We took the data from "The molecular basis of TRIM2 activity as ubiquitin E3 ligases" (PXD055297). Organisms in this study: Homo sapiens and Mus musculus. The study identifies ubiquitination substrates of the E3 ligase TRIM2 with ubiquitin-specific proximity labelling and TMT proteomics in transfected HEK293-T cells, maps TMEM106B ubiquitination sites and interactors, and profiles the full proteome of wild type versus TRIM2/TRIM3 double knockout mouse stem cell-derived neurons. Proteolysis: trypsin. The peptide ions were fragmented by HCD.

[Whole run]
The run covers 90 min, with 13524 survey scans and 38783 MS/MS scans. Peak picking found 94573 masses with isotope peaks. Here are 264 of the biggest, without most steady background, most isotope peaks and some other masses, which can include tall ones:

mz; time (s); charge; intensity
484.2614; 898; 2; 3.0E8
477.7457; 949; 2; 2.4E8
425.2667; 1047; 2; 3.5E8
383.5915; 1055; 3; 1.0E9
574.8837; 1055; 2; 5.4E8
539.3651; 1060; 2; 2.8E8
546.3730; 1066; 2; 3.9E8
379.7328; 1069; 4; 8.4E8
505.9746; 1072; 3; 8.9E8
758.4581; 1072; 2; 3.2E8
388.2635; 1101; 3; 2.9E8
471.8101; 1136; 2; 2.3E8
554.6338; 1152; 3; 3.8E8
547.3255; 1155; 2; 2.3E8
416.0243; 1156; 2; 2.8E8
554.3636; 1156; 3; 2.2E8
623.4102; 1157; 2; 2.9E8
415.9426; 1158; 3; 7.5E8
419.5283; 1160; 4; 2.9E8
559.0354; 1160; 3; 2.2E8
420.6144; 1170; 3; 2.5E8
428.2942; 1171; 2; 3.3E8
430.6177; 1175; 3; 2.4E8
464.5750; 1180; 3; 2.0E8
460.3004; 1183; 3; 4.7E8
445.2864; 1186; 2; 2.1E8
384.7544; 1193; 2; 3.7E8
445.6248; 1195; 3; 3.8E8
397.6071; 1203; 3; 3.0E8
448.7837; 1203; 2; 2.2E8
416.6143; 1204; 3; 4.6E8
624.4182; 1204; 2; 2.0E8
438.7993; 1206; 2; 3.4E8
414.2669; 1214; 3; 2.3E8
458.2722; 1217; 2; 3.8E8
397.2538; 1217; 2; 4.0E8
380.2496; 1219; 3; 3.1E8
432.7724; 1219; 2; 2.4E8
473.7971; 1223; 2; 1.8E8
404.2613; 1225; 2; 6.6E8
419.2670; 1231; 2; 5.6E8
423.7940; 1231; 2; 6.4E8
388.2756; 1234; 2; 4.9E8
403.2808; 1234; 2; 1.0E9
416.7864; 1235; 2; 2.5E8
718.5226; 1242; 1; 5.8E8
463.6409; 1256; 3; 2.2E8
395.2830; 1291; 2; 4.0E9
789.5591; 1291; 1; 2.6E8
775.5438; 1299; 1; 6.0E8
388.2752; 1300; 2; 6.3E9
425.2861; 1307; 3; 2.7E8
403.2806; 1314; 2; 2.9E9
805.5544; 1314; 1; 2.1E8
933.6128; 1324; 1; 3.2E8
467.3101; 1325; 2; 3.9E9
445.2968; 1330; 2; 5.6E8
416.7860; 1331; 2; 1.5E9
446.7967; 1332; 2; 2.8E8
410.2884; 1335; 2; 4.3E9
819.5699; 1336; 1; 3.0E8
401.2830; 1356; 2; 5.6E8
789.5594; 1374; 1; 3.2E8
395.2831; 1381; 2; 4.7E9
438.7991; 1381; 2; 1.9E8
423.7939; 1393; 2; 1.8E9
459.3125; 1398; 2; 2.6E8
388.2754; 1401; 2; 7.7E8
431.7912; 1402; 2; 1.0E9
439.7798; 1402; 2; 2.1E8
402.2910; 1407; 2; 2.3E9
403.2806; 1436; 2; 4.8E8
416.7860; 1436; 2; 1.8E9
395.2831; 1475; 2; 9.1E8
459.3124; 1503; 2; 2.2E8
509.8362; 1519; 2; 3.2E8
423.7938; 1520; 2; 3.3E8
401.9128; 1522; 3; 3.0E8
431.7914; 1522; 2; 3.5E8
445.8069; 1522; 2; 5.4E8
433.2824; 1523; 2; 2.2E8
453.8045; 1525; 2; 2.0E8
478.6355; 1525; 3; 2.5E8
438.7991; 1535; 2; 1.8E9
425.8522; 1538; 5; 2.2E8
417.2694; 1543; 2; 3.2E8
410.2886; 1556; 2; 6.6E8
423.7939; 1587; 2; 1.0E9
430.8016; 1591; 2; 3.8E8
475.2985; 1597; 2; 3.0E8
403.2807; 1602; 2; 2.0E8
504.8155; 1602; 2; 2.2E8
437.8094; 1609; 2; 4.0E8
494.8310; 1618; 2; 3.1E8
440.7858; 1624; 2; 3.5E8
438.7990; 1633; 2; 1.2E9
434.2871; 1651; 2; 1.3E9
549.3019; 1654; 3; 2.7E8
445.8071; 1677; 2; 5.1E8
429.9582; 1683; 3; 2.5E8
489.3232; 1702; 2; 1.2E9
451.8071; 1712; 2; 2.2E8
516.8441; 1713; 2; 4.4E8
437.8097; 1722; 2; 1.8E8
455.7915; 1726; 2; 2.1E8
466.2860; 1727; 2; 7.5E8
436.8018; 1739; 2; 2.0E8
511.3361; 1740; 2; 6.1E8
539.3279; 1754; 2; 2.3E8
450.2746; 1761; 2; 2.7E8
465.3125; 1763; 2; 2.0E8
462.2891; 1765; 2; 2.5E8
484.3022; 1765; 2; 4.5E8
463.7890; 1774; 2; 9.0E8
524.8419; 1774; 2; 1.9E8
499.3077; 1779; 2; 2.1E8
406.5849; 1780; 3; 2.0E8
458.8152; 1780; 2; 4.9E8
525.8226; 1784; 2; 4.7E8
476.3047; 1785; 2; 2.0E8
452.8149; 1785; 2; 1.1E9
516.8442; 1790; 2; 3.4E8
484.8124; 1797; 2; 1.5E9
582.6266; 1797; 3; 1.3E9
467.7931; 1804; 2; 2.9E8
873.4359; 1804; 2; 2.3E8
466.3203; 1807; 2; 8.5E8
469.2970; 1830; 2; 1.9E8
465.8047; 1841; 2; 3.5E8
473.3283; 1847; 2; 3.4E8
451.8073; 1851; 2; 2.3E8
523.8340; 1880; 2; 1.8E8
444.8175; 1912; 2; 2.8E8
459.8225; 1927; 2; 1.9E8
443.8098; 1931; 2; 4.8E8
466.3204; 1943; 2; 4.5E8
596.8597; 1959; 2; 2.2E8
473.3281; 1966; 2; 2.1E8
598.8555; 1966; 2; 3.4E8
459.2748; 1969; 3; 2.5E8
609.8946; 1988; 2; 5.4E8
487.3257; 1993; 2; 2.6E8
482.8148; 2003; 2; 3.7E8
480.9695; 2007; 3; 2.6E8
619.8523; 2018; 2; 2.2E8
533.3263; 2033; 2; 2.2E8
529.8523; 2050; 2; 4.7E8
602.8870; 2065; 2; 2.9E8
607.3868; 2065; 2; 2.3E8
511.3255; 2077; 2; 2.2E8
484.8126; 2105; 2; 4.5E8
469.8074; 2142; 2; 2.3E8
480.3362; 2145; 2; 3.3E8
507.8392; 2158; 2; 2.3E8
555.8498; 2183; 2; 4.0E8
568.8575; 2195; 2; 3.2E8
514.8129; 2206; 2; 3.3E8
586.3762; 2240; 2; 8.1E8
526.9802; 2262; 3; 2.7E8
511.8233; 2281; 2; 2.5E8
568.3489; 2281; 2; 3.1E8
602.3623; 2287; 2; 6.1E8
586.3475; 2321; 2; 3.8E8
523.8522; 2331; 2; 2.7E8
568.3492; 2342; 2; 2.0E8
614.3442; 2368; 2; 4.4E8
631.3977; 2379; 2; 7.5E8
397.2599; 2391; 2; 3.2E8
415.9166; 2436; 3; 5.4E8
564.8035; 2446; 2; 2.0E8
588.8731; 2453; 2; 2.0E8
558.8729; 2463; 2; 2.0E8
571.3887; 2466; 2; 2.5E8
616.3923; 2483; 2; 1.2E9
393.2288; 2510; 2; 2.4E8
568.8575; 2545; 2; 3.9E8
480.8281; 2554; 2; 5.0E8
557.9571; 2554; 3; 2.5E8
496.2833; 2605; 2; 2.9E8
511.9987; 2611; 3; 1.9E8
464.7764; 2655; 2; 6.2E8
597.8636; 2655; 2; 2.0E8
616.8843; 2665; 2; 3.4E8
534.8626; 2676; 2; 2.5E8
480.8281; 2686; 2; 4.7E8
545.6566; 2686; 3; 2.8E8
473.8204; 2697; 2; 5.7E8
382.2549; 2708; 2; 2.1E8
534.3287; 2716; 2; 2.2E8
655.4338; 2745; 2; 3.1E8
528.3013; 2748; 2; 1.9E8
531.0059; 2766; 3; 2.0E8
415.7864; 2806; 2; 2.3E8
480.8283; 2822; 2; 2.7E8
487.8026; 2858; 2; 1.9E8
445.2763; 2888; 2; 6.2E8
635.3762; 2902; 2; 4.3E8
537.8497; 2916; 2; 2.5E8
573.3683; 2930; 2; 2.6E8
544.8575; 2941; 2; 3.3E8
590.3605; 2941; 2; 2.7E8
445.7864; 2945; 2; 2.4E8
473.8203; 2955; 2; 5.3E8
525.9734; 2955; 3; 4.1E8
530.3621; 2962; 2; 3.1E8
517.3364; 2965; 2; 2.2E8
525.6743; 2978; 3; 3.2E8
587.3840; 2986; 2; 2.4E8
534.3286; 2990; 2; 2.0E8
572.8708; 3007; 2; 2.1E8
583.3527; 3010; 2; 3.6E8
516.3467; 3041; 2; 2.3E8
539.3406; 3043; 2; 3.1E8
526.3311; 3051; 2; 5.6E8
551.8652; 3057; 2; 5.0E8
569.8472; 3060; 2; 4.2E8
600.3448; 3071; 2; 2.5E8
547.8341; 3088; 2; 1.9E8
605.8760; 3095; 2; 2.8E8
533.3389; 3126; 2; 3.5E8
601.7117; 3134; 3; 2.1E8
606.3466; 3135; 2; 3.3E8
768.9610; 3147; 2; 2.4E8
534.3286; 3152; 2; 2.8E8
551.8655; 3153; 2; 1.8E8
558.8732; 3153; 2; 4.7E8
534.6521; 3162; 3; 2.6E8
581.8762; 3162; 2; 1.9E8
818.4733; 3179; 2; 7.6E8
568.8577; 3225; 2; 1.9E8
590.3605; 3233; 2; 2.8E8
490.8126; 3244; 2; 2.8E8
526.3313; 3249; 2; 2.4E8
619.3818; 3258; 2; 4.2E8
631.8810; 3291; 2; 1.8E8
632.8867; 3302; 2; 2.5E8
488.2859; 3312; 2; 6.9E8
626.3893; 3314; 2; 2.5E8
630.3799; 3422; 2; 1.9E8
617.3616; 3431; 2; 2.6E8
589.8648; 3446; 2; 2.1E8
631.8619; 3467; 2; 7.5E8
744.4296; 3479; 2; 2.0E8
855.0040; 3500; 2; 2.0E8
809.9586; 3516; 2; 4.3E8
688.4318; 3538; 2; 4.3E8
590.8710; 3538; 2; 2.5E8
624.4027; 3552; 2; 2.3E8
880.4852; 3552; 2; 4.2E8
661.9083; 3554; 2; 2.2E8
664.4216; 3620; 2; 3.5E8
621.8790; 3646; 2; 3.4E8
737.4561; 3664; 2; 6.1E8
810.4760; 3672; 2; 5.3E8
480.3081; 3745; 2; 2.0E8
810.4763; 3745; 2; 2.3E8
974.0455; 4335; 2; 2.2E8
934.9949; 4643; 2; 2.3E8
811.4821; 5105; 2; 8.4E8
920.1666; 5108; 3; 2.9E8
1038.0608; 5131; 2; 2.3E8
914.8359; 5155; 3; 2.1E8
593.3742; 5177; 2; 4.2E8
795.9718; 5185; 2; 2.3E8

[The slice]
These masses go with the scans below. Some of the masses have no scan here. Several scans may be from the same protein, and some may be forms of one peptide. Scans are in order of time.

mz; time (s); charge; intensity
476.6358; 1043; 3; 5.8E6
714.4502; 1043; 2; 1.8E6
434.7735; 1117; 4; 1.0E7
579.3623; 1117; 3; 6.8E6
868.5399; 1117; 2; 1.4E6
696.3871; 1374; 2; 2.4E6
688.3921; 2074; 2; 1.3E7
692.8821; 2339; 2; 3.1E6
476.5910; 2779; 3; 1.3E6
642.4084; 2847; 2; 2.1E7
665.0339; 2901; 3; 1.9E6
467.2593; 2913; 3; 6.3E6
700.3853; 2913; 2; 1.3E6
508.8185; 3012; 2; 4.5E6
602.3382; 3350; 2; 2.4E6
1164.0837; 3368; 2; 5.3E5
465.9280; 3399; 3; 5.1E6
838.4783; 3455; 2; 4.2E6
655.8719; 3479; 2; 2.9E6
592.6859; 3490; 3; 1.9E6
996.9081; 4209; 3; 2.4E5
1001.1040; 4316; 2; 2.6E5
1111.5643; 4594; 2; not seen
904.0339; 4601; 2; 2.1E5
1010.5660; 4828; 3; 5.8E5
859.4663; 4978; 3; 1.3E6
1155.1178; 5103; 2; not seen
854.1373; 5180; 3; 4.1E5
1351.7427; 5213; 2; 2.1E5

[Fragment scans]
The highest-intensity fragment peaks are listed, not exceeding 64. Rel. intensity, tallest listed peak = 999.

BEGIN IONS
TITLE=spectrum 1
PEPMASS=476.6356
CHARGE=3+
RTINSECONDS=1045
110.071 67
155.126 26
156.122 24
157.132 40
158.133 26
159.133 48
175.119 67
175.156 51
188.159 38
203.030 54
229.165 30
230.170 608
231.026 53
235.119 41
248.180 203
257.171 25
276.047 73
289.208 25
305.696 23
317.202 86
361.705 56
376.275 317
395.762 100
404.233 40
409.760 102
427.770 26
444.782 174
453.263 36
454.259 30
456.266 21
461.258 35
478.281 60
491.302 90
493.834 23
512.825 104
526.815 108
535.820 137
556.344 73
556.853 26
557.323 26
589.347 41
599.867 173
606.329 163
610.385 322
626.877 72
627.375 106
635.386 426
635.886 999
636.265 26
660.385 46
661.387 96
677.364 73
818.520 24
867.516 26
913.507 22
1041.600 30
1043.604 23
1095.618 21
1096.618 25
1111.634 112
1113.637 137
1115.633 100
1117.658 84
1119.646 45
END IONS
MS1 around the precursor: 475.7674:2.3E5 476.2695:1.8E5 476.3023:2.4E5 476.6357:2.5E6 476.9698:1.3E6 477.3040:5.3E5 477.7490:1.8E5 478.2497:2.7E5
Top hit: [TMT6plex]-SSGK[TMT6plex]PHK[TMT6plex]
Match confidence: 99%
From: Tyrosine-protein kinase BAZ1B (Baz1b, Q9Z277)
Fragment matches:
376.275	y1
257.171	y2++
610.385	y3
305.696	y3++
317.202	b1
404.233	b2
461.258	b3
409.760	b4++
526.815	b6++
289.208	a1
110.071	H immonium
230.170	cleaved tag

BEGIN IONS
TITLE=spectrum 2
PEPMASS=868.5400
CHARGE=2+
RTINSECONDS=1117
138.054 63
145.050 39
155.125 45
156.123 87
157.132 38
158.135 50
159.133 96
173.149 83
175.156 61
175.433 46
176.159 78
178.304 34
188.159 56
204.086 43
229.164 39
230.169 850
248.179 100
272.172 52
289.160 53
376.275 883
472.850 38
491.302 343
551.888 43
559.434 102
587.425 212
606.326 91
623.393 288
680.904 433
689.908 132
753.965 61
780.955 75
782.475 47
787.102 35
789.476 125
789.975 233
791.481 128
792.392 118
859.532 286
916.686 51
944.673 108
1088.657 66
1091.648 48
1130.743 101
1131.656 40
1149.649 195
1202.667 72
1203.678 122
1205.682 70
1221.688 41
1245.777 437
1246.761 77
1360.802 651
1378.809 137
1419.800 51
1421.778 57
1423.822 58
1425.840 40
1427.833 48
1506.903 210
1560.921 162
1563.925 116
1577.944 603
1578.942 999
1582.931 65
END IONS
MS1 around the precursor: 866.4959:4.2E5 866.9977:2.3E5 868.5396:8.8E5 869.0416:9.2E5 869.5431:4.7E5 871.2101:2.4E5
Top hit: [TMT6plex]-K[TMT6plex]K[TMT6plex]GEDDK[TMT6plex]
Match confidence: 95%
From: Tyrosine-protein kinase BAZ1B (Baz1b, Q9Z277)
Fragment matches:
376.275	y1
491.302	y2
606.326	y3
792.392	y5
1149.649	y6
587.425	b1
944.673	b2
1130.743	b4
1245.777	b5
623.393	b5++
1360.802	b6
680.904	b6++
559.434	a1
916.686	a2
859.532	precursor-H2O++
230.169	cleaved tag

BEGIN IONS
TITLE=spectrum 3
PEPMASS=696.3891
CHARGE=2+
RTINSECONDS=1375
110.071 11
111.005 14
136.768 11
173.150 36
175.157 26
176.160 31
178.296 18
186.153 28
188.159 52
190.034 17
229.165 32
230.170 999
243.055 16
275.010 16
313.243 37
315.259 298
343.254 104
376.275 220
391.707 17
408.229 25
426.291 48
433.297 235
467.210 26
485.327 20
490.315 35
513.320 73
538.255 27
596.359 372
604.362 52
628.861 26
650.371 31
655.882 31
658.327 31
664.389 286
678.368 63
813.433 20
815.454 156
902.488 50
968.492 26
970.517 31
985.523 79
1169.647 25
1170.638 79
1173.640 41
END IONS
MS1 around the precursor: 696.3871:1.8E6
Top hit: [TMT6plex]-IM[Oxidation]SPNNNK[TMT6plex]
Match confidence: 99%
From: Tyrosine-protein kinase BAZ1B (Baz1b, Q9Z277)
Fragment matches:
376.275	y1
490.315	y2
604.362	y3
815.454	y5
408.229	y5++
902.488	y6
343.254	b1
985.523	y7-CH4SO
426.291	b2-CH4SO
513.320	b3-CH4SO
315.259	a1
664.389	precursor-CH4SO++
230.170	cleaved tag

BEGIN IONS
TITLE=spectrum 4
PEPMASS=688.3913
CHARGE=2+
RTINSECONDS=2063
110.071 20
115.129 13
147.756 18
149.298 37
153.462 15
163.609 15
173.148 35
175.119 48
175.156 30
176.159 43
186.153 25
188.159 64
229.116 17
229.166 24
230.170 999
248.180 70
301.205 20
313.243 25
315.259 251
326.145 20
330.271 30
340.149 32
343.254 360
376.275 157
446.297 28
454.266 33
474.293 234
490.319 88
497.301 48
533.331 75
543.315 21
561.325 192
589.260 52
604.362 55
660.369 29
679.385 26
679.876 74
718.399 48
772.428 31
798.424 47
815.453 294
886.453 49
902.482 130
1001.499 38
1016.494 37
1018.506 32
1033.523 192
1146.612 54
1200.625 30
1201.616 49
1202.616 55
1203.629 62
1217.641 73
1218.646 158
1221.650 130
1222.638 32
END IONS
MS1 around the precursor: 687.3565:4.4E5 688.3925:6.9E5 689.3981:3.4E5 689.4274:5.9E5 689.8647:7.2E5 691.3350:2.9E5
Relative to scan 3, this peptide measures about 16.00 Da lighter. Shared peaks include scan 3's b1, y1, y2, y3, y5 and y6.
Top hit: [TMT6plex]-IMSPNNNK[TMT6plex]
Match confidence: 99%
From: Tyrosine-protein kinase BAZ1B (Baz1b, Q9Z277)
Fragment matches:
376.275	y1
490.319	y2
604.362	y3
718.399	y4
815.453	y5
902.482	y6
1033.523	y7
343.254	b1
474.293	b2
561.325	b3
772.428	b5
886.453	b6
798.424	y5-NH3
1016.494	y7-NH3
543.315	b3-H2O
315.259	a1
446.297	a2
533.331	a3
679.385	precursor-H2O++
679.876	precursor-NH3++
326.145	internal PNN
230.170	cleaved tag

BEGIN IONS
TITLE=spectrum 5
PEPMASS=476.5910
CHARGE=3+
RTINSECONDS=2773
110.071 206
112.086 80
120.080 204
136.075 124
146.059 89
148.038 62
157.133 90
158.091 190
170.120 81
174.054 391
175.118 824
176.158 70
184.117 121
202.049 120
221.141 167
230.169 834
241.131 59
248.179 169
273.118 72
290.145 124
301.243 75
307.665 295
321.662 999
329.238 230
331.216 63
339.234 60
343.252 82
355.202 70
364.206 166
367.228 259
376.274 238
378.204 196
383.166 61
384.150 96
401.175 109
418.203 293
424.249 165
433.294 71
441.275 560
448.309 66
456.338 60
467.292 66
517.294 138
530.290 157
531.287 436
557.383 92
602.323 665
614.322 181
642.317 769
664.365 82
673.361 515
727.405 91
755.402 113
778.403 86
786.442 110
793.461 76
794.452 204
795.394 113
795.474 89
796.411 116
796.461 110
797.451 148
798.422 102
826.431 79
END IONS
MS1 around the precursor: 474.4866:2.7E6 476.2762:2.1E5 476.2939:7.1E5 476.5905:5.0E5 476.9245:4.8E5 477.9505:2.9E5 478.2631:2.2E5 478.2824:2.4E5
Top hit: [TMT6plex]-HGW[Dioxidation]LAALQDR
Match confidence: 90%
From: Nurim (Nrm, Q8VC65)
Fragment matches:
175.118	y1
290.145	y2
418.203	y3
531.287	y4
602.323	y5
673.361	y6
786.442	y7
367.228	b1
184.117	b1++
424.249	b2
642.317	b3
321.662	b3++
755.402	b4
378.204	b4++
826.431	b5
158.091	y1-NH3
273.118	y2-NH3
401.175	y3-NH3
339.234	a1
614.322	a3
727.405	a4
110.071	H immonium
112.086	R-NH3 immonium
230.169	cleaved tag

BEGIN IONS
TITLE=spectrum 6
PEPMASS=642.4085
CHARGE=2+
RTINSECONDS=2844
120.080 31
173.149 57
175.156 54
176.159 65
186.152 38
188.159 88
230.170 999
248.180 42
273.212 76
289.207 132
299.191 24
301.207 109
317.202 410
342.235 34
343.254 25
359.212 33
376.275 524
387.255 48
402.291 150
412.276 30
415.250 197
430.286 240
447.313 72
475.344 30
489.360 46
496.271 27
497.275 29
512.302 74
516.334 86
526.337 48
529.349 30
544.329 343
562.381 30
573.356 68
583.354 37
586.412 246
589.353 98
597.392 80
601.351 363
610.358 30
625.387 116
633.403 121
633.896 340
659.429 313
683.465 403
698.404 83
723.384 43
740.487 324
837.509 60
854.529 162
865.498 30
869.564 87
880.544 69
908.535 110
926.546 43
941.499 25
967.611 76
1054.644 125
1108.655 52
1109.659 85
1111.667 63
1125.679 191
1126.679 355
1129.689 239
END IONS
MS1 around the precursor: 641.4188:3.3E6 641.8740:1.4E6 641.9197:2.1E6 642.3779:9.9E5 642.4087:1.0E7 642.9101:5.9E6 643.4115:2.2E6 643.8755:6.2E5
Top hit: [TMT6plex]-SLNGPPLK[TMT6plex]
Match confidence: 99%
From: Tyrosine-protein kinase BAZ1B (Baz1b, Q9Z277)
Fragment matches:
376.275	y1
489.360	y2
586.412	y3
683.465	y4
342.235	y4++
740.487	y5
854.529	y6
967.611	y7
317.202	b1
430.286	b2
544.329	b3
601.351	b4
698.404	b5
908.535	b7
837.509	y6-NH3
412.276	b2-H2O
289.207	a1
402.291	a2
516.334	a3
573.356	a4
880.544	a7
633.403	precursor-H2O++
633.896	precursor-NH3++
230.170	cleaved tag

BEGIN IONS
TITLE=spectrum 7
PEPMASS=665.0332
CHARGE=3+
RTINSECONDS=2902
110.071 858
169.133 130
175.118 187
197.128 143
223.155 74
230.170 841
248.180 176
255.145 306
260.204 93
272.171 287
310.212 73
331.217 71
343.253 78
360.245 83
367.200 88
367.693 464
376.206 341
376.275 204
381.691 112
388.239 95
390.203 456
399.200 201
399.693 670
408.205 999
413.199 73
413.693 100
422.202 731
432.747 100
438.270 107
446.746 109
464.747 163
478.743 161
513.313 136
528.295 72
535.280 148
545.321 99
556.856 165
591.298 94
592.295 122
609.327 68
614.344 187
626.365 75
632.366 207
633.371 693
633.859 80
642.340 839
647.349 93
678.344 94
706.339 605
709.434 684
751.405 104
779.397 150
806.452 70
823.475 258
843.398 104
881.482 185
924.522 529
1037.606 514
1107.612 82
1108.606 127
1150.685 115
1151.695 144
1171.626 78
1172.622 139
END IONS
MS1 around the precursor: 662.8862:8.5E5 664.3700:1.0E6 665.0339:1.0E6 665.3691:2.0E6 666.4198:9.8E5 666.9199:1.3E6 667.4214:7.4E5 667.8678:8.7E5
Top hit: [TMT6plex]-GTM[Oxidation]GNHLLTNPVLQPR
Match confidence: 99%
From: Adhesion G protein-coupled receptor L1 (Adgrl1, Q80TR1)
Fragment matches:
175.118	y1
272.171	y2
513.313	y4
709.434	y6
823.475	y7
924.522	y8
1037.606	y9
1150.685	y10
388.239	b2
592.295	b4
706.339	b5
843.398	b6
422.202	b6++
478.743	b7++
255.145	y2-NH3
806.452	y7-NH3
528.295	b4-CH4SO
642.340	b5-CH4SO
779.397	b6-CH4SO
413.199	b6-H2O++
413.693	b6-NH3++
360.245	a2
678.344	a5
310.212	internal PVL
438.270	internal PVLQ
110.071	H immonium
230.170	cleaved tag
1151.695	y10 13C

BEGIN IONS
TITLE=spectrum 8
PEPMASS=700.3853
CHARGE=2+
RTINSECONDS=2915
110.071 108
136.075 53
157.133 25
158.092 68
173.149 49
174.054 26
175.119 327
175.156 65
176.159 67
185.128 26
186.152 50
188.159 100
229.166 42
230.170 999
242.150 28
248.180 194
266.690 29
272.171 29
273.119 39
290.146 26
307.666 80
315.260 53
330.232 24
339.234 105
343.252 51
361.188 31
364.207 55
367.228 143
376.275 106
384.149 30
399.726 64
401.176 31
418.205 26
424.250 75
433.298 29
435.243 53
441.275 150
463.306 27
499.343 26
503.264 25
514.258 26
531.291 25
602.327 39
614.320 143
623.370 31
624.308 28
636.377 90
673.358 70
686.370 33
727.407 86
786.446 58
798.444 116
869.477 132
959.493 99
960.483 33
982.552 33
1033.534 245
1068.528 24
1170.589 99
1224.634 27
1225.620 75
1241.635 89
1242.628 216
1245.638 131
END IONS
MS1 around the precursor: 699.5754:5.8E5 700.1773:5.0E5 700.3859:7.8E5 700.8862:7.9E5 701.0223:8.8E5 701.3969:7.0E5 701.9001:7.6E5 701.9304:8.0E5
Compared with scan 5, this peptide measures about 28.00 Da lighter. Recurring here: scan 5's b2, y1, y2, y3, y4, y5, y6 and y7. Shifted by that mass: that scan's b3 to 614.320, b4 to 727.407, b5 to 798.444.
Top hit: [TMT6plex]-HGW[Trp->Kynurenin]LAALQDR
Match confidence: 90%
From: Nurim (Nrm, Q8VC65)
Fragment matches:
175.119	y1
290.146	y2
418.205	y3
531.291	y4
602.327	y5
673.358	y6
786.446	y7
1033.534	y9
367.228	b1
424.250	b2
614.320	b3
727.407	b4
798.444	b5
399.726	b5++
869.477	b6
435.243	b6++
982.552	b7
158.092	y1-NH3
273.119	y2-NH3
401.176	y3-NH3
514.258	y4-NH3
959.493	y8-NH3
339.234	a1
361.188	internal GW[Trp->Kynurenin]L
110.071	H immonium
230.170	cleaved tag

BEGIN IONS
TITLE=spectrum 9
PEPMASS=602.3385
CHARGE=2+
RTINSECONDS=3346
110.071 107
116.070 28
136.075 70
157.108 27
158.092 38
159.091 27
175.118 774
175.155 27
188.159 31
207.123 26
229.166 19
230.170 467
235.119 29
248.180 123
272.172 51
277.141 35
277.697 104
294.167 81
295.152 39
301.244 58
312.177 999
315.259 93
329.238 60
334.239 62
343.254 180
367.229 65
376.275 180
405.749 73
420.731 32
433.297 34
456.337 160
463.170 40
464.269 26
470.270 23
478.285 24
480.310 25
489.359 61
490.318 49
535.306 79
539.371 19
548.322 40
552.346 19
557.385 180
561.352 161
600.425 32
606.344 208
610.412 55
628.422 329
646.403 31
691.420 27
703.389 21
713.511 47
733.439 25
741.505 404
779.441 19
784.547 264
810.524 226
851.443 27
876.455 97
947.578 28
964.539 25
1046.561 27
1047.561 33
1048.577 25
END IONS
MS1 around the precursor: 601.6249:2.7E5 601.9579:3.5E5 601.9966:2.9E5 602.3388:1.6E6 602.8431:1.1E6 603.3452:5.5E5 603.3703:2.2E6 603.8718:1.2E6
Top hit: [TMT6plex]-ILTALC[Trioxidation]HR
Match confidence: 90%
From: Tyrosine-protein kinase BAZ1B (Baz1b, Q9Z277)
Fragment matches:
175.118	y1
312.177	y2
463.170	y3
343.254	b1
456.337	b2
557.385	b3
628.422	b4
741.505	b5
157.108	y1-H2O
158.092	y1-NH3
294.167	y2-H2O
295.152	y2-NH3
539.371	b3-H2O
610.412	b4-H2O
315.259	a1
600.425	a4
713.511	a5
110.071	H immonium
230.170	cleaved tag

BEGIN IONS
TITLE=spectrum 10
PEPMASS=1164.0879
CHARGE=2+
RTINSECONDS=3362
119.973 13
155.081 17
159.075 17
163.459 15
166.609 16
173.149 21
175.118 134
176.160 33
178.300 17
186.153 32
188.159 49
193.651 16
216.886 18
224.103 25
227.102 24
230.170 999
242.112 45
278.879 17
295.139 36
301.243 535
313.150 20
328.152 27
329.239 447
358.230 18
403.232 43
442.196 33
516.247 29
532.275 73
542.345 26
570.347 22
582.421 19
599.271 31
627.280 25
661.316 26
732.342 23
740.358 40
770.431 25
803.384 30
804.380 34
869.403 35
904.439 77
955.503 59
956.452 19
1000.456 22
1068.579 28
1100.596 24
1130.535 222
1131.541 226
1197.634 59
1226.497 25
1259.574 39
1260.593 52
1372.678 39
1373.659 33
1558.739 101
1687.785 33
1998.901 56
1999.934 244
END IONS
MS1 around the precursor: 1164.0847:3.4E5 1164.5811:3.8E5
Top hit: [TMT6plex]-VPGSAEGQLEPETAAEEVER
Match confidence: 99%
From: Transmembrane protein 132A (Tmem132a, Q922P8)
Fragment matches:
175.118	y1
403.232	y3
532.275	y4
661.316	y5
732.342	y6
803.384	y7
904.439	y8
1130.535	y10
1259.574	y11
1372.678	y12
1998.901	y19
329.239	b1
570.347	b4
770.431	b6
955.503	b8
1068.579	b9
1197.634	b10
301.243	a1
155.081	internal PG
159.075	internal SA
224.103	internal PGS-H2O
227.102	internal EP
242.112	internal PGS
313.150	internal PGSA
328.152	internal PET
442.196	internal PGSAE
599.271	internal PETAAE
230.170	cleaved tag
1131.541	y10 13C

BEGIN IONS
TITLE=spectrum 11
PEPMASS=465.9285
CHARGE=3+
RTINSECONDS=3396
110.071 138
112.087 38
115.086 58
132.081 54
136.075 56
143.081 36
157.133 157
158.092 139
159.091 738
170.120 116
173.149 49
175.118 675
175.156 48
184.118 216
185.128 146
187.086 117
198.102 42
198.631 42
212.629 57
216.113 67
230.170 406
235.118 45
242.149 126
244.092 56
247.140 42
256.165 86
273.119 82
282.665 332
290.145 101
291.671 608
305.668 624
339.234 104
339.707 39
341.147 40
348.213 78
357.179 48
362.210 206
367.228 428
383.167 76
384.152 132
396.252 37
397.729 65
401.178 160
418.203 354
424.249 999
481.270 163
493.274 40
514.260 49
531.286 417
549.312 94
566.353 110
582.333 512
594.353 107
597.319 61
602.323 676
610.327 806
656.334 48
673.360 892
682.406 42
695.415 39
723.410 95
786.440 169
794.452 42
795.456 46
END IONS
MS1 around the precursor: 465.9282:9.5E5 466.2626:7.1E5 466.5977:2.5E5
Relative to scan 8, the neutral mass is about 3.99 Da lighter. Recurring here: that scan's b2, y1, y2, y3, y4, y5, y6 and y7. Moved by the same mass, divided by the ion's charge: that scan's b3 to 610.327, b4 to 723.410, b5 to 794.452, b5++ to 397.729.
Top hit: [TMT6plex]-HGWLAALQDR
Match confidence: 99%
From: Nurim (Nrm, Q8VC65)
Fragment matches:
175.118	y1
290.145	y2
418.203	y3
531.286	y4
602.323	y5
673.360	y6
786.440	y7
367.228	b1
184.118	b1++
424.249	b2
212.629	b2++
610.327	b3
305.668	b3++
723.410	b4
362.210	b4++
794.452	b5
397.729	b5++
158.092	y1-NH3
273.119	y2-NH3
401.178	y3-NH3
514.260	y4-NH3
656.334	y6-NH3
339.234	a1
396.252	a2
582.333	a3
695.415	a4
115.086	internal AA-CO
143.081	internal AA
157.133	internal LA-CO
185.128	internal LA
242.149	internal LQ
244.092	internal QD
256.165	internal LAA
110.071	H immonium
112.087	R-NH3 immonium
159.091	W immonium
230.170	cleaved tag

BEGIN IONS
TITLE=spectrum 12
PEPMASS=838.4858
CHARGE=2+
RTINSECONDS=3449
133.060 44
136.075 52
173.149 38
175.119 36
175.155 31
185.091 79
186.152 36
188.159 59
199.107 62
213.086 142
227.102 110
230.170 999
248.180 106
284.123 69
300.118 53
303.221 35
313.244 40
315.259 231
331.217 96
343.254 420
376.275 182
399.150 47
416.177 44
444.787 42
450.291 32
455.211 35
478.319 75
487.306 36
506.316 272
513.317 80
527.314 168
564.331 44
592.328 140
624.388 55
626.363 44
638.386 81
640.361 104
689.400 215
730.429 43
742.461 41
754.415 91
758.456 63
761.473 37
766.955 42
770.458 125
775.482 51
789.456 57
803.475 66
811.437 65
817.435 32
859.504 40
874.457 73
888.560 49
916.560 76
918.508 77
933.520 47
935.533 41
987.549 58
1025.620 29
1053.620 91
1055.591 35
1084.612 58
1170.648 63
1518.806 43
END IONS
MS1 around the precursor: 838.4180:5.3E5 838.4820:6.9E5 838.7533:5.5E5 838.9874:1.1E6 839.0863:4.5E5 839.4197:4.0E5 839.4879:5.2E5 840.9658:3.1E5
Top hit: [TMT6plex]-LYPSVEK[TMT6plex]PSTP
Match confidence: 99%
From: Mitochondrial fission process protein 1 (Mtfp1, Q9CRB8)
Fragment matches:
758.456	y5
1170.648	y9
343.254	b1
506.316	b2
918.508	b6
638.386	b7++
730.429	b9++
199.107	y2-H2O
1055.591	y8-H2O
315.259	a1
478.319	a2
770.458	internal PSVEK[TMT6plex]
136.075	Y immonium
230.170	cleaved tag

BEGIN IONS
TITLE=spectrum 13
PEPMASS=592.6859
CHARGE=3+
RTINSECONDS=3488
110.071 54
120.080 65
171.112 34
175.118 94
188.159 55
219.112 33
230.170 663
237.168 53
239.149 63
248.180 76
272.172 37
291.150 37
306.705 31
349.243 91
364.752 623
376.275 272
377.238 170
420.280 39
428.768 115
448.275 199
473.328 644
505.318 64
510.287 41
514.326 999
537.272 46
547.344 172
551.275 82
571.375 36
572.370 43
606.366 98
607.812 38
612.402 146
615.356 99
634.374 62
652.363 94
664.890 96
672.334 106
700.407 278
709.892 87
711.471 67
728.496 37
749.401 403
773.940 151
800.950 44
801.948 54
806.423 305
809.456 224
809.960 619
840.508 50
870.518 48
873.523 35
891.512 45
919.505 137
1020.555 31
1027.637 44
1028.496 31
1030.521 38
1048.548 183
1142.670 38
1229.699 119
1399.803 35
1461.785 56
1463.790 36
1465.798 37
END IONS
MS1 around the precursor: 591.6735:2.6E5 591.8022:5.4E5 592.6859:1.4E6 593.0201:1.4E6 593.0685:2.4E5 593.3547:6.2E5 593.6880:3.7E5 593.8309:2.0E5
Top hit: [TMT6plex]-FAVSDGLEVRPK[TMT6plex]
Match confidence: 99%
From: Solute carrier family 25 member 32 (Slc25a32, Q8BMG8)
Fragment matches:
376.275	y1
473.328	y2
237.168	y2++
728.496	y4
364.752	y4++
1027.637	y7
514.326	y7++
1142.670	y8
1229.699	y9
615.356	y9++
664.890	y10++
1399.803	y11
700.407	y11++
377.238	b1
448.275	b2
547.344	b3
634.374	b4
749.401	b5
806.423	b6
919.505	b7
1048.548	b8
652.363	b10++
612.402	y3-NH3
306.705	y3-NH3++
711.471	y4-NH3
840.508	y5-NH3
505.318	y7-H2O++
349.243	a1
420.280	a2
891.512	a7
1020.555	a8
171.112	internal AV
120.080	F immonium
230.170	cleaved tag

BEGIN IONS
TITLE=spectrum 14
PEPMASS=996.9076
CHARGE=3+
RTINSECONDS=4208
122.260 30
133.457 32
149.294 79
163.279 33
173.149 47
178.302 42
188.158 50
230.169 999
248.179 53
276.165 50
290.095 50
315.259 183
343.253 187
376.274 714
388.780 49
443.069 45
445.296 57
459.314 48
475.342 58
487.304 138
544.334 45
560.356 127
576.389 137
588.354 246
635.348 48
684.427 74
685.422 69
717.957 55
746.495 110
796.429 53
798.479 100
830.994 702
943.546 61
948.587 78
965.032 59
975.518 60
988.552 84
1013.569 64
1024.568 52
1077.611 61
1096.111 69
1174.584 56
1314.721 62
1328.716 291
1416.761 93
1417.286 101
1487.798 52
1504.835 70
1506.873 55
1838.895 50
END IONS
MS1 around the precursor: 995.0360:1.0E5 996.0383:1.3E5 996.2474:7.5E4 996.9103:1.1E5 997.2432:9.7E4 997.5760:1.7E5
Top hit: [TMT6plex]-LGSTPISGASIDPEK[TMT6plex]ETTGITVK[TMT6plex]
Match confidence: 99%
From: Adhesion G-protein coupled receptor V1 (Adgrv1, Q8VHN7)
Fragment matches:
376.274	y1
475.342	y2
576.389	y3
746.495	y5
948.587	y7
717.957	y9++
830.994	y11++
988.552	y14++
1096.111	y17++
343.253	b1
487.304	b3
588.354	b4
798.479	b6
1013.569	b9
1328.716	b12
1314.721	y22-H2O++
315.259	a1
459.314	a3
560.356	a4
230.169	cleaved tag

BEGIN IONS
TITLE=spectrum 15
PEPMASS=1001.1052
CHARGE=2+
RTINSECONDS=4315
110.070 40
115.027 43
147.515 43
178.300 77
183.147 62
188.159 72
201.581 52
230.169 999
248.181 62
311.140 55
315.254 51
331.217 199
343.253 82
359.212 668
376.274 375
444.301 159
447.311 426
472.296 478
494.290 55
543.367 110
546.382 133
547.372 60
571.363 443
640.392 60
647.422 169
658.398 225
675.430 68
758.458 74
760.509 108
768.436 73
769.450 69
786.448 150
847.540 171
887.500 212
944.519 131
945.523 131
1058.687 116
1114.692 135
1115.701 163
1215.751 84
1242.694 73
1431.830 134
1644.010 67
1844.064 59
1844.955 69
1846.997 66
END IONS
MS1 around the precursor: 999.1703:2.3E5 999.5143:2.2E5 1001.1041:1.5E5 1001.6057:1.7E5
Top hit: [TMT6plex]-EIVSQTGPISLTVAK[TMT6plex]
Match confidence: 99%
From: Segment polarity protein dishevelled homolog DVL-1 (Dvl1, P51141) (or a close relative)
Fragment matches:
376.274	y1
447.311	y2
546.382	y3
647.422	y4
760.509	y5
847.540	y6
1114.692	y9
1215.751	y10
359.212	b1
472.296	b2
571.363	b3
658.398	b4
786.448	b5
887.500	b6
944.519	b7
640.392	b4-H2O
768.436	b5-H2O
331.217	a1
444.301	a2
543.367	a3
758.458	a5
230.169	cleaved tag
945.523	b7 13C
1115.701	y9 13C

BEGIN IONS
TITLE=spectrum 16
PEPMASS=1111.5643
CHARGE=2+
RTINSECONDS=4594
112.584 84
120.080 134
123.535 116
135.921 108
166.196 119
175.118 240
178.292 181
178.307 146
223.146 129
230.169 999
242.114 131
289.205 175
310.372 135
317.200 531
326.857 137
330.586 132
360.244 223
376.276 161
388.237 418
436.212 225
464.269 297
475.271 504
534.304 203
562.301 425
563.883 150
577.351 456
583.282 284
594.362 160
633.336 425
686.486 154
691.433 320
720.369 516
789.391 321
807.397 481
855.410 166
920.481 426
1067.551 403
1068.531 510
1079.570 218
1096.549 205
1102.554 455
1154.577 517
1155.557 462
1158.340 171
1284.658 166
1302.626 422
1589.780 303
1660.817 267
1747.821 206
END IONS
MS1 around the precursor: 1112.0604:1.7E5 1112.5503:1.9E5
Top hit: [TMT6plex]-SASSASSLFSPSSTLFSSSR
Match confidence: 99%
From: Pumilio homolog 1 (Pum1, Q80U78)
Fragment matches:
175.118	y1
436.212	y4
583.282	y5
1068.531	y10
1155.557	y11
1302.626	y12
1589.780	y15
1660.817	y16
1747.821	y17
317.200	b1
388.237	b2
475.271	b3
562.301	b4
633.336	b5
720.369	b6
807.397	b7
920.481	b8
1067.551	b9
1154.577	b10
789.391	b7-H2O
289.205	a1
360.244	a2
534.304	a4
1102.554	precursor-H2O++
120.080	F immonium
230.169	cleaved tag

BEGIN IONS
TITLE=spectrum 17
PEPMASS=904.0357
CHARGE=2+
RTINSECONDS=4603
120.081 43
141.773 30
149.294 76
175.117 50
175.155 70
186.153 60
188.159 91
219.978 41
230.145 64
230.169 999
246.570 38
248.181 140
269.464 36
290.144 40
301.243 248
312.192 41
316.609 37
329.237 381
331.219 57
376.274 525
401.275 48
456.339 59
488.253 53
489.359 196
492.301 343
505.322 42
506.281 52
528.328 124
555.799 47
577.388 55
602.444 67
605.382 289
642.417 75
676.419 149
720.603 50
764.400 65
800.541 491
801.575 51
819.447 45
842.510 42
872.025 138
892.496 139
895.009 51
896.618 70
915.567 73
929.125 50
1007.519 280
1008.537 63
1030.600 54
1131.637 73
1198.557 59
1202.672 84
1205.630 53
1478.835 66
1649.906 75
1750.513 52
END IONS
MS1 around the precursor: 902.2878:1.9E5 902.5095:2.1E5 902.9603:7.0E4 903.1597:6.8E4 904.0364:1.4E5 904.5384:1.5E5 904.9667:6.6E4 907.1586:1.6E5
Top hit: [TMT6plex]-VYLATDDPTLLK[TMT6plex]
Match confidence: 99%
From: Alpha-(1,6)-fucosyltransferase (Fut8, Q9WTS2)
Fragment matches:
376.274	y1
489.359	y2
602.444	y3
800.541	y5
915.567	y6
1030.600	y7
1131.637	y8
1202.672	y9
1478.835	y11
329.237	b1
492.301	b2
605.382	b3
676.419	b4
892.496	b6
1007.519	b7
1205.630	b9
301.243	a1
577.388	a3
312.192	internal PTL
230.169	cleaved tag

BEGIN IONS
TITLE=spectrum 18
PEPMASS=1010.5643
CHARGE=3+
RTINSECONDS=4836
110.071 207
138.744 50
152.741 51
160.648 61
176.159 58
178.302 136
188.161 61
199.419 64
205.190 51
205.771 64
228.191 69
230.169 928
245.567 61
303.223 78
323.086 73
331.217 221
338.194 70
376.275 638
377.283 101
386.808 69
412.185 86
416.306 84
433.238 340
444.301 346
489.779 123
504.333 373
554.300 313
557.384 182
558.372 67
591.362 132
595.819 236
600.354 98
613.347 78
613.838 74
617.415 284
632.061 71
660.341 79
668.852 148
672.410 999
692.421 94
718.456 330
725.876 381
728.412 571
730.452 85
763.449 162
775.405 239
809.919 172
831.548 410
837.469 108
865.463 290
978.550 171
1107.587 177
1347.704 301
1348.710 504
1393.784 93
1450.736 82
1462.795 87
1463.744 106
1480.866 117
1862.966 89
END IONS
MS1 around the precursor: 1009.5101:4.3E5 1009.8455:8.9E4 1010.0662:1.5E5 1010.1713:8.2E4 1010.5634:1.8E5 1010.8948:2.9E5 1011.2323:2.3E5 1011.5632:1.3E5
Top hit: [TMT6plex]-EQLQHLETQNVSFSSQILTLQK[TMT6plex]
Match confidence: 99%
From: Protein Daple (Ccdc88c, Q6VGS5)
Fragment matches:
376.275	y1
504.333	y2
617.415	y3
718.456	y4
831.548	y5
1480.866	y11
600.354	b3
728.412	b4
865.463	b5
433.238	b5++
978.550	b6
489.779	b6++
1107.587	b7
554.300	b7++
668.852	b9++
1450.736	b10
725.876	b10++
775.405	b11++
595.819	b8-H2O++
660.341	b9-NH3++
809.919	b12-H2O++
331.217	a1
837.469	a5
110.071	H immonium
230.169	cleaved tag
Likely interfering peptide: [TMT6plex]-TLIDPENMLATTNK[TMT6plex] (2+, m/z 1010.07): b2 444.301, b3 557.384, y3 591.362, b4 672.410, y5 763.449, y10 1347.704

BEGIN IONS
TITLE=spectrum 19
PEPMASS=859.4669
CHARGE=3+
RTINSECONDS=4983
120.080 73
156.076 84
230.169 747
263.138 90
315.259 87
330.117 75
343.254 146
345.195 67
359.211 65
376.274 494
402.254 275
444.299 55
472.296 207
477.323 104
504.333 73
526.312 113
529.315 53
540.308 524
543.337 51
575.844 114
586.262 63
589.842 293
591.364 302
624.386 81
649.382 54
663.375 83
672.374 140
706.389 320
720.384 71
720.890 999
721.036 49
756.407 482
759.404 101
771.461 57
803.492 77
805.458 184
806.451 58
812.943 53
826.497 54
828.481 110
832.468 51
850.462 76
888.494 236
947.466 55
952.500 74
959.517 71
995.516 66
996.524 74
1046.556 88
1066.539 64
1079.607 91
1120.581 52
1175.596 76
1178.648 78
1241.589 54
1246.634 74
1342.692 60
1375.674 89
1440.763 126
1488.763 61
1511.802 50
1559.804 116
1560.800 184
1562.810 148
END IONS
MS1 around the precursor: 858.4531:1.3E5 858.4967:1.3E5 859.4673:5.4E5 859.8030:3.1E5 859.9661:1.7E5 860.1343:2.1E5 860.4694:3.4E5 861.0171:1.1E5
Top hit: [TMT6plex]-K[TMT6plex]TDFEVFDALM[Oxidation]VDSQK[TMT6plex]
Match confidence: 99%
From: 5'-AMP-activated protein kinase subunit beta-1 (Prkab1, Q9R078)
Fragment matches:
376.274	y1
504.333	y2
591.364	y3
706.389	y4
805.458	y5
952.500	y6
803.492	b3
402.254	b3++
1079.607	b5
540.308	b5++
589.842	b6++
663.375	b7++
1440.763	b8
720.890	b8++
1511.802	b9
756.407	b9++
812.943	b10++
888.494	y6-CH4SO
1562.810	y12-CH4SO
120.080	F immonium
230.169	cleaved tag

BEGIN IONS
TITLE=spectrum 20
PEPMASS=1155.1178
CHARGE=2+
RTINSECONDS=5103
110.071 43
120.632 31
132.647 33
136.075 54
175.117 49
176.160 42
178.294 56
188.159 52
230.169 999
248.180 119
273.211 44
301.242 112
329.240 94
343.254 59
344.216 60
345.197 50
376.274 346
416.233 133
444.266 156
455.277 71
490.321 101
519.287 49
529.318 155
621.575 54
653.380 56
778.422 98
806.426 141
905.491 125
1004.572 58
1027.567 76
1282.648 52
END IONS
Top hit: [TMT6plex]-VDGTGFVVYDGAVFYNK[TMT6plex]
Match confidence: 99%
From: Adhesion G protein-coupled receptor L1 (Adgrl1, Q80TR1)
Fragment matches:
376.274	y1
490.321	y2
653.380	y3
1027.567	y7
329.240	b1
444.266	b2
806.426	b6
905.491	b7
1004.572	b8
1282.648	b10
301.242	a1
136.075	Y immonium
230.169	cleaved tag

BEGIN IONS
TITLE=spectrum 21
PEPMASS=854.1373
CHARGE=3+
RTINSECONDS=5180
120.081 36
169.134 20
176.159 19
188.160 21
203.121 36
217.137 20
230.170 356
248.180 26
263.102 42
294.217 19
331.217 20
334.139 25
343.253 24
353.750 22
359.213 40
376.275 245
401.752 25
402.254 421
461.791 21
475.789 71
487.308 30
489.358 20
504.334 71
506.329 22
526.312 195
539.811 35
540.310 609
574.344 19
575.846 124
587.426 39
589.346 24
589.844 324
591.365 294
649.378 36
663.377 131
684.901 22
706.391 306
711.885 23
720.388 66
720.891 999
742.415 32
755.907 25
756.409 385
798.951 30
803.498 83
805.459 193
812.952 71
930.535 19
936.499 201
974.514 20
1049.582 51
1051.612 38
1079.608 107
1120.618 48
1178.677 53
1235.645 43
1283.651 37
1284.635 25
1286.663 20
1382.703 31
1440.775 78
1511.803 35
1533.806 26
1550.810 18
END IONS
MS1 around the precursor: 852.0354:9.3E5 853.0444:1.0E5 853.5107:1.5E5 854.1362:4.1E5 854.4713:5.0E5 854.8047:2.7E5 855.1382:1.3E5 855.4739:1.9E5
Compared with scan 19, the neutral mass is about 15.99 Da lighter. The peaks in common include that scan's b9, b9++, b10++, y1, y2, y3, y4 and y5. Shifted by that mass: scan 19's y6 to 936.499.
Top hit: [TMT6plex]-K[TMT6plex]TDFEVFDALMVDSQK[TMT6plex]
Match confidence: 99%
From: 5'-AMP-activated protein kinase subunit beta-1 (Prkab1, Q9R078)
Fragment matches:
376.275	y1
504.334	y2
591.365	y3
706.391	y4
805.459	y5
936.499	y6
1049.582	y7
1120.618	y8
1235.645	y9
1382.703	y10
587.426	b1
294.217	b1++
803.498	b3
402.254	b3++
475.789	b4++
1079.608	b5
540.310	b5++
1178.677	b6
589.844	b6++
663.377	b7++
1440.775	b8
720.891	b8++
1511.803	b9
756.409	b9++
812.952	b10++
487.308	y2-NH3
574.344	y3-NH3
711.885	b8-H2O++
1051.612	a5
263.102	internal DF
334.139	internal FDA
120.081	F immonium
230.170	cleaved tag

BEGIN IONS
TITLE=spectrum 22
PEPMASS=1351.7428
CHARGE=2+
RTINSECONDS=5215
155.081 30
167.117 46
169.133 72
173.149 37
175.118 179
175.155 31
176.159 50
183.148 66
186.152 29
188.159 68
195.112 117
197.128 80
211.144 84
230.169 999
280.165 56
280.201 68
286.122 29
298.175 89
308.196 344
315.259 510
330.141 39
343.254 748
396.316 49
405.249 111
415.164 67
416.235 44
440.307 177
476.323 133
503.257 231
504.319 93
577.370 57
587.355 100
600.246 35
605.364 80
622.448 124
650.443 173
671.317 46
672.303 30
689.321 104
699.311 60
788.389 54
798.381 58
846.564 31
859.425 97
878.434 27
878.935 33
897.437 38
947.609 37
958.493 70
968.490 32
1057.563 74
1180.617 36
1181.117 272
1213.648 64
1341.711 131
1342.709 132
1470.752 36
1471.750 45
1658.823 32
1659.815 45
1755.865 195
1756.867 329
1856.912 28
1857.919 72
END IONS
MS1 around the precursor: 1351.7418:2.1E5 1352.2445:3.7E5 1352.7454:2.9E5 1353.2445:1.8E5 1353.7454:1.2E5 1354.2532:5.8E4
Top hit: [TMT6plex]-LPPLPVTPGMEGAGVVVAVGEGVGDR
Match confidence: 99%
From: Synaptic vesicle membrane protein VAT-1 homolog (Vat1, Q62465)
Fragment matches:
175.118	y1
503.257	y5
689.321	y7
788.389	y8
859.425	y9
958.493	y10
1057.563	y11
1213.648	y13
1341.711	y15
1470.752	y16
1658.823	y18
1755.865	y19
878.434	y19++
1856.912	y20
1180.617	y25++
343.254	b1
440.307	b2
650.443	b4
846.564	b6
947.609	b7
330.141	y3-NH3
315.259	a1
622.448	a4
155.081	internal PG
167.117	internal PP-CO
169.133	internal PV-CO
183.148	internal PL-CO
195.112	internal PP
197.128	internal PV
211.144	internal PL
280.165	internal PVT-H2O
286.122	internal PGM
298.175	internal PVT
308.196	internal PPL
405.249	internal PPLP
415.164	internal PGME
504.319	internal PPLPV
605.364	internal PPLPVT
230.169	cleaved tag
878.935	y19++ 13C
1342.709	y15 13C
1471.750	y16 13C
1659.815	y18 13C
1756.867	y19 13C

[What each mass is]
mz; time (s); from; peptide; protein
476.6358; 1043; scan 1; [TMT6plex]-SSGK[TMT6plex]PHK[TMT6plex]; Baz1b
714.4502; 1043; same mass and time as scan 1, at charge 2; [TMT6plex]-SSGK[TMT6plex]PHK[TMT6plex]; Baz1b
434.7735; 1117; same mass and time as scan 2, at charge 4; [TMT6plex]-K[TMT6plex]K[TMT6plex]GEDDK[TMT6plex]; Baz1b
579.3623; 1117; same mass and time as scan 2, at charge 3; [TMT6plex]-K[TMT6plex]K[TMT6plex]GEDDK[TMT6plex]; Baz1b
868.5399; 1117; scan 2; [TMT6plex]-K[TMT6plex]K[TMT6plex]GEDDK[TMT6plex]; Baz1b
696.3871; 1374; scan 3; [TMT6plex]-IM[Oxidation]SPNNNK[TMT6plex]; Baz1b
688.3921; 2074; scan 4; [TMT6plex]-IMSPNNNK[TMT6plex]; Baz1b
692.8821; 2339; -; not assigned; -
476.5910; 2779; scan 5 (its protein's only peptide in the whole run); [TMT6plex]-HGW[Dioxidation]LAALQDR; Nrm (rests on one peptide)
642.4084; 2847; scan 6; [TMT6plex]-SLNGPPLK[TMT6plex]; Baz1b
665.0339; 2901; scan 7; [TMT6plex]-GTM[Oxidation]GNHLLTNPVLQPR; Adgrl1
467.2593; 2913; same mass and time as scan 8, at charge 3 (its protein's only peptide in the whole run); [TMT6plex]-HGW[Trp->Kynurenin]LAALQDR; Nrm (rests on one peptide)
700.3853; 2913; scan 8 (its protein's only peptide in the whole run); [TMT6plex]-HGW[Trp->Kynurenin]LAALQDR; Nrm (rests on one peptide)
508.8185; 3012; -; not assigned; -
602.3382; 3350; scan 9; [TMT6plex]-ILTALC[Trioxidation]HR; Baz1b
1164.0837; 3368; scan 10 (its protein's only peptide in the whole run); [TMT6plex]-VPGSAEGQLEPETAAEEVER; Tmem132a (rests on one peptide)
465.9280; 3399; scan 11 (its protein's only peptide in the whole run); [TMT6plex]-HGWLAALQDR; Nrm (rests on one peptide)
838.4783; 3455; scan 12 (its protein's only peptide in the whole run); [TMT6plex]-LYPSVEK[TMT6plex]PSTP; Mtfp1 (rests on one peptide)
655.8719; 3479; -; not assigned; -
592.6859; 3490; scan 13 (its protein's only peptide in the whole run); [TMT6plex]-FAVSDGLEVRPK[TMT6plex]; Slc25a32 (rests on one peptide)
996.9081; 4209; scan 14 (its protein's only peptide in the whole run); [TMT6plex]-LGSTPISGASIDPEK[TMT6plex]ETTGITVK[TMT6plex]; Adgrv1 (rests on one peptide)
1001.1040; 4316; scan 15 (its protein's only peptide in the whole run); [TMT6plex]-EIVSQTGPISLTVAK[TMT6plex]; Dvl1 (or a close relative) (rests on one peptide)
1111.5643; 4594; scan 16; [TMT6plex]-SASSASSLFSPSSTLFSSSR; Pum1
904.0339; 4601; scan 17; [TMT6plex]-VYLATDDPTLLK[TMT6plex]; Fut8
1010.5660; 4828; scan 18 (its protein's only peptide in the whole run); [TMT6plex]-EQLQHLETQNVSFSSQILTLQK[TMT6plex]; Ccdc88c (rests on one peptide)
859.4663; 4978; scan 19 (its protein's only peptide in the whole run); [TMT6plex]-K[TMT6plex]TDFEVFDALM[Oxidation]VDSQK[TMT6plex]; Prkab1 (rests on one peptide)
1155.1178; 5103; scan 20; [TMT6plex]-VDGTGFVVYDGAVFYNK[TMT6plex]; Adgrl1
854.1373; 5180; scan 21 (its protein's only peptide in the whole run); [TMT6plex]-K[TMT6plex]TDFEVFDALMVDSQK[TMT6plex]; Prkab1 (rests on one peptide)
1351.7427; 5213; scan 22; [TMT6plex]-LPPLPVTPGMEGAGVVVAVGEGVGDR; Vat1

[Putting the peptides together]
- Scans 1, 2, 3, 4, 6 and 9: 5 peptides of Tyrosine-protein kinase BAZ1B (Baz1b, Q9Z277). These scans cover residues 345-352, 372-379, 464-470, 749-756 and 1192-1198 of its 1479 residues.
- Scans 7 and 20: 2 peptides of Adhesion G protein-coupled receptor L1 (Adgrl1, Q80TR1). These scans cover residues 206-222 and 1173-1188 of its 1466 residues.